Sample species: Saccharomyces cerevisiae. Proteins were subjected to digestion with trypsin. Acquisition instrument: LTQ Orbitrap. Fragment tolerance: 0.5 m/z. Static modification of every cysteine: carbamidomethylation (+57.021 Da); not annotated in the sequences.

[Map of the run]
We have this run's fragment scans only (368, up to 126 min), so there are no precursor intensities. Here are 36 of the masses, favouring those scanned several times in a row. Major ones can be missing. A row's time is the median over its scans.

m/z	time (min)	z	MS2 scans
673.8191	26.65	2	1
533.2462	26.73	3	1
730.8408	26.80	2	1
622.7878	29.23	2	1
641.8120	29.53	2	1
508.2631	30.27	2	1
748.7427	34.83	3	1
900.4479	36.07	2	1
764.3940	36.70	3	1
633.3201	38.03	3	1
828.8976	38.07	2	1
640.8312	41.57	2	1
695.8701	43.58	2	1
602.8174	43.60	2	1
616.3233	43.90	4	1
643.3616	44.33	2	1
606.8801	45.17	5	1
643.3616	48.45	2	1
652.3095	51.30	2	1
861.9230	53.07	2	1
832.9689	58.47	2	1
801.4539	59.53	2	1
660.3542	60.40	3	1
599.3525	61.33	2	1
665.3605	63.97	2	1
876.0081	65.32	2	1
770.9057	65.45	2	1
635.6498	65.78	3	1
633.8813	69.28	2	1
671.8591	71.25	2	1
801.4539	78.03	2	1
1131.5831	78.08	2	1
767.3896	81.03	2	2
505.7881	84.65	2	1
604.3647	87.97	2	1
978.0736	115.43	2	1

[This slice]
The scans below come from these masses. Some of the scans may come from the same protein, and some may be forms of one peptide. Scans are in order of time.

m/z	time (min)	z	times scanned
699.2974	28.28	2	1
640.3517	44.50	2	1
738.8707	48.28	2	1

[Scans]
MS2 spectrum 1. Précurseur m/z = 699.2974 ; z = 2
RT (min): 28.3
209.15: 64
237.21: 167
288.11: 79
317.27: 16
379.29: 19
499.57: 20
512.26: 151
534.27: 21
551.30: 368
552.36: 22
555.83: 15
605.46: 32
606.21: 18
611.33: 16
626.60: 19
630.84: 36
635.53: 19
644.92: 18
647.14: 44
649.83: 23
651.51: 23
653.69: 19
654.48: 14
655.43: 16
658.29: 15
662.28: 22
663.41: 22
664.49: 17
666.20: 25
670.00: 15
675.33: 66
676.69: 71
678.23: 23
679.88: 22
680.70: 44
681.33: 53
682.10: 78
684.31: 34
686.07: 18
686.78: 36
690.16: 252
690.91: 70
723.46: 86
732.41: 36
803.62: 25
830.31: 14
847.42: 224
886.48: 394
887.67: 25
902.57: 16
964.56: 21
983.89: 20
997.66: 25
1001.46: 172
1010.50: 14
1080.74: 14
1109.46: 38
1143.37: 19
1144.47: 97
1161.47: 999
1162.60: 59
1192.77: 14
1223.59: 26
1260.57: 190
Call: HVCDYGDYVNR
Match confidence: very high, 99%
Fragment annotation: a2 at 209.15, b2 at 237.21, b4 at 512.26, y4-NH3 at 534.27, y4 at 551.30, y4 M+1 at 552.36, y10++ at 630.84, b5 at 675.33, p-H2O++ at 690.16, y6 at 723.46, b6 at 732.41, b7 at 847.42, y7 at 886.48, y7 M+1 at 887.67, y8 at 1001.46, b9 at 1109.46, y9-NH3 at 1144.47, y9 at 1161.47, y9 M+1 at 1162.60, b10 at 1223.59, y10 at 1260.57

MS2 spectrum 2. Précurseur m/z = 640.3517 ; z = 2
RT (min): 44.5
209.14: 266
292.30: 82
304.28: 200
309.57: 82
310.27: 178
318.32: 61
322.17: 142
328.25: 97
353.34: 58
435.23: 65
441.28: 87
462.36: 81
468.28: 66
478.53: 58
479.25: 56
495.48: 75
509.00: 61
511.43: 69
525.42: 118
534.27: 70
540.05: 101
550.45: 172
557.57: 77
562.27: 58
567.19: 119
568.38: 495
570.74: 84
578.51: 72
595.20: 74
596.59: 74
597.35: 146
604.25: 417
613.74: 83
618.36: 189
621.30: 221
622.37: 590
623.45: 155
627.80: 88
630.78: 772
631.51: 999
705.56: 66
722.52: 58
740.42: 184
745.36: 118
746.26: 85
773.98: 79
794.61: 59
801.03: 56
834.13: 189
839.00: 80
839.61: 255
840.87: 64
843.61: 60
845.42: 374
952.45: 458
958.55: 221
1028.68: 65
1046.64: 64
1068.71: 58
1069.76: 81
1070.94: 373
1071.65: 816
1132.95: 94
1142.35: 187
Call: HALIVYDDLSK(+6.02)
Match confidence: very high, 99%
Fragment annotation: b2 at 209.14, y5++ at 292.30, b3-H2O at 304.28, b3 at 322.17, y3 at 353.34, b4 at 435.23, y4 at 468.28, b5 at 534.27, p-H2O++ at 631.51, y7 at 845.42, y8 at 958.55, y9 at 1071.65

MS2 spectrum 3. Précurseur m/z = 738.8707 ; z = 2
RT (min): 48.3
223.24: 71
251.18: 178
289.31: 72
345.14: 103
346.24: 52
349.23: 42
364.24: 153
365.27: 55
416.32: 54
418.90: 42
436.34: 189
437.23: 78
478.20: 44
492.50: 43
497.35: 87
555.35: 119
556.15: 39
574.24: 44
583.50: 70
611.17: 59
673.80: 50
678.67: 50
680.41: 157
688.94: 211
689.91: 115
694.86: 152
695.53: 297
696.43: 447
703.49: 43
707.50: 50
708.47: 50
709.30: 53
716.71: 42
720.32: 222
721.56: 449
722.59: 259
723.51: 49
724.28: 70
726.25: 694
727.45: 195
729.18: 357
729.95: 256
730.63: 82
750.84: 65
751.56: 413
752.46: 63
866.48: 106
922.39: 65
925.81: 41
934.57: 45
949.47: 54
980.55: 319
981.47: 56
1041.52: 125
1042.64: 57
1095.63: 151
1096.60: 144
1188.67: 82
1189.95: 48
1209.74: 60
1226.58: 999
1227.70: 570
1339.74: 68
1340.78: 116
Call: HIMDNDPVLFNR(+6.02)
Match confidence: very high, 99%
Fragment annotation: a2 at 223.24, b2 at 251.18, b3-H2O at 364.24, b3-H2O M+1 at 365.27, b4 at 497.35, y4 at 555.35, y4 M+1 at 556.15, b5 at 611.17, b6-NH3 at 709.30, b6 at 726.25, y6 at 751.56, y6 M+1 at 752.46, y7 at 866.48, b8 at 922.39, y8 at 980.55, y8 M+1 at 981.47, y9 at 1095.63, y10 at 1226.58, y10 M+1 at 1227.70, y11 at 1339.74

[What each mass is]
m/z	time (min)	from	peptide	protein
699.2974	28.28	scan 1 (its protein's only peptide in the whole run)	HVCDYGDYVNR	TRM13 (rests on one peptide)
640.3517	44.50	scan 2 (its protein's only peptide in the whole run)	HALIVYDDLSK(+6.02)	ATP1 (rests on one peptide)
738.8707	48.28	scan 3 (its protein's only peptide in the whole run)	HIMDNDPVLFNR(+6.02)	RPO21 (rests on one peptide)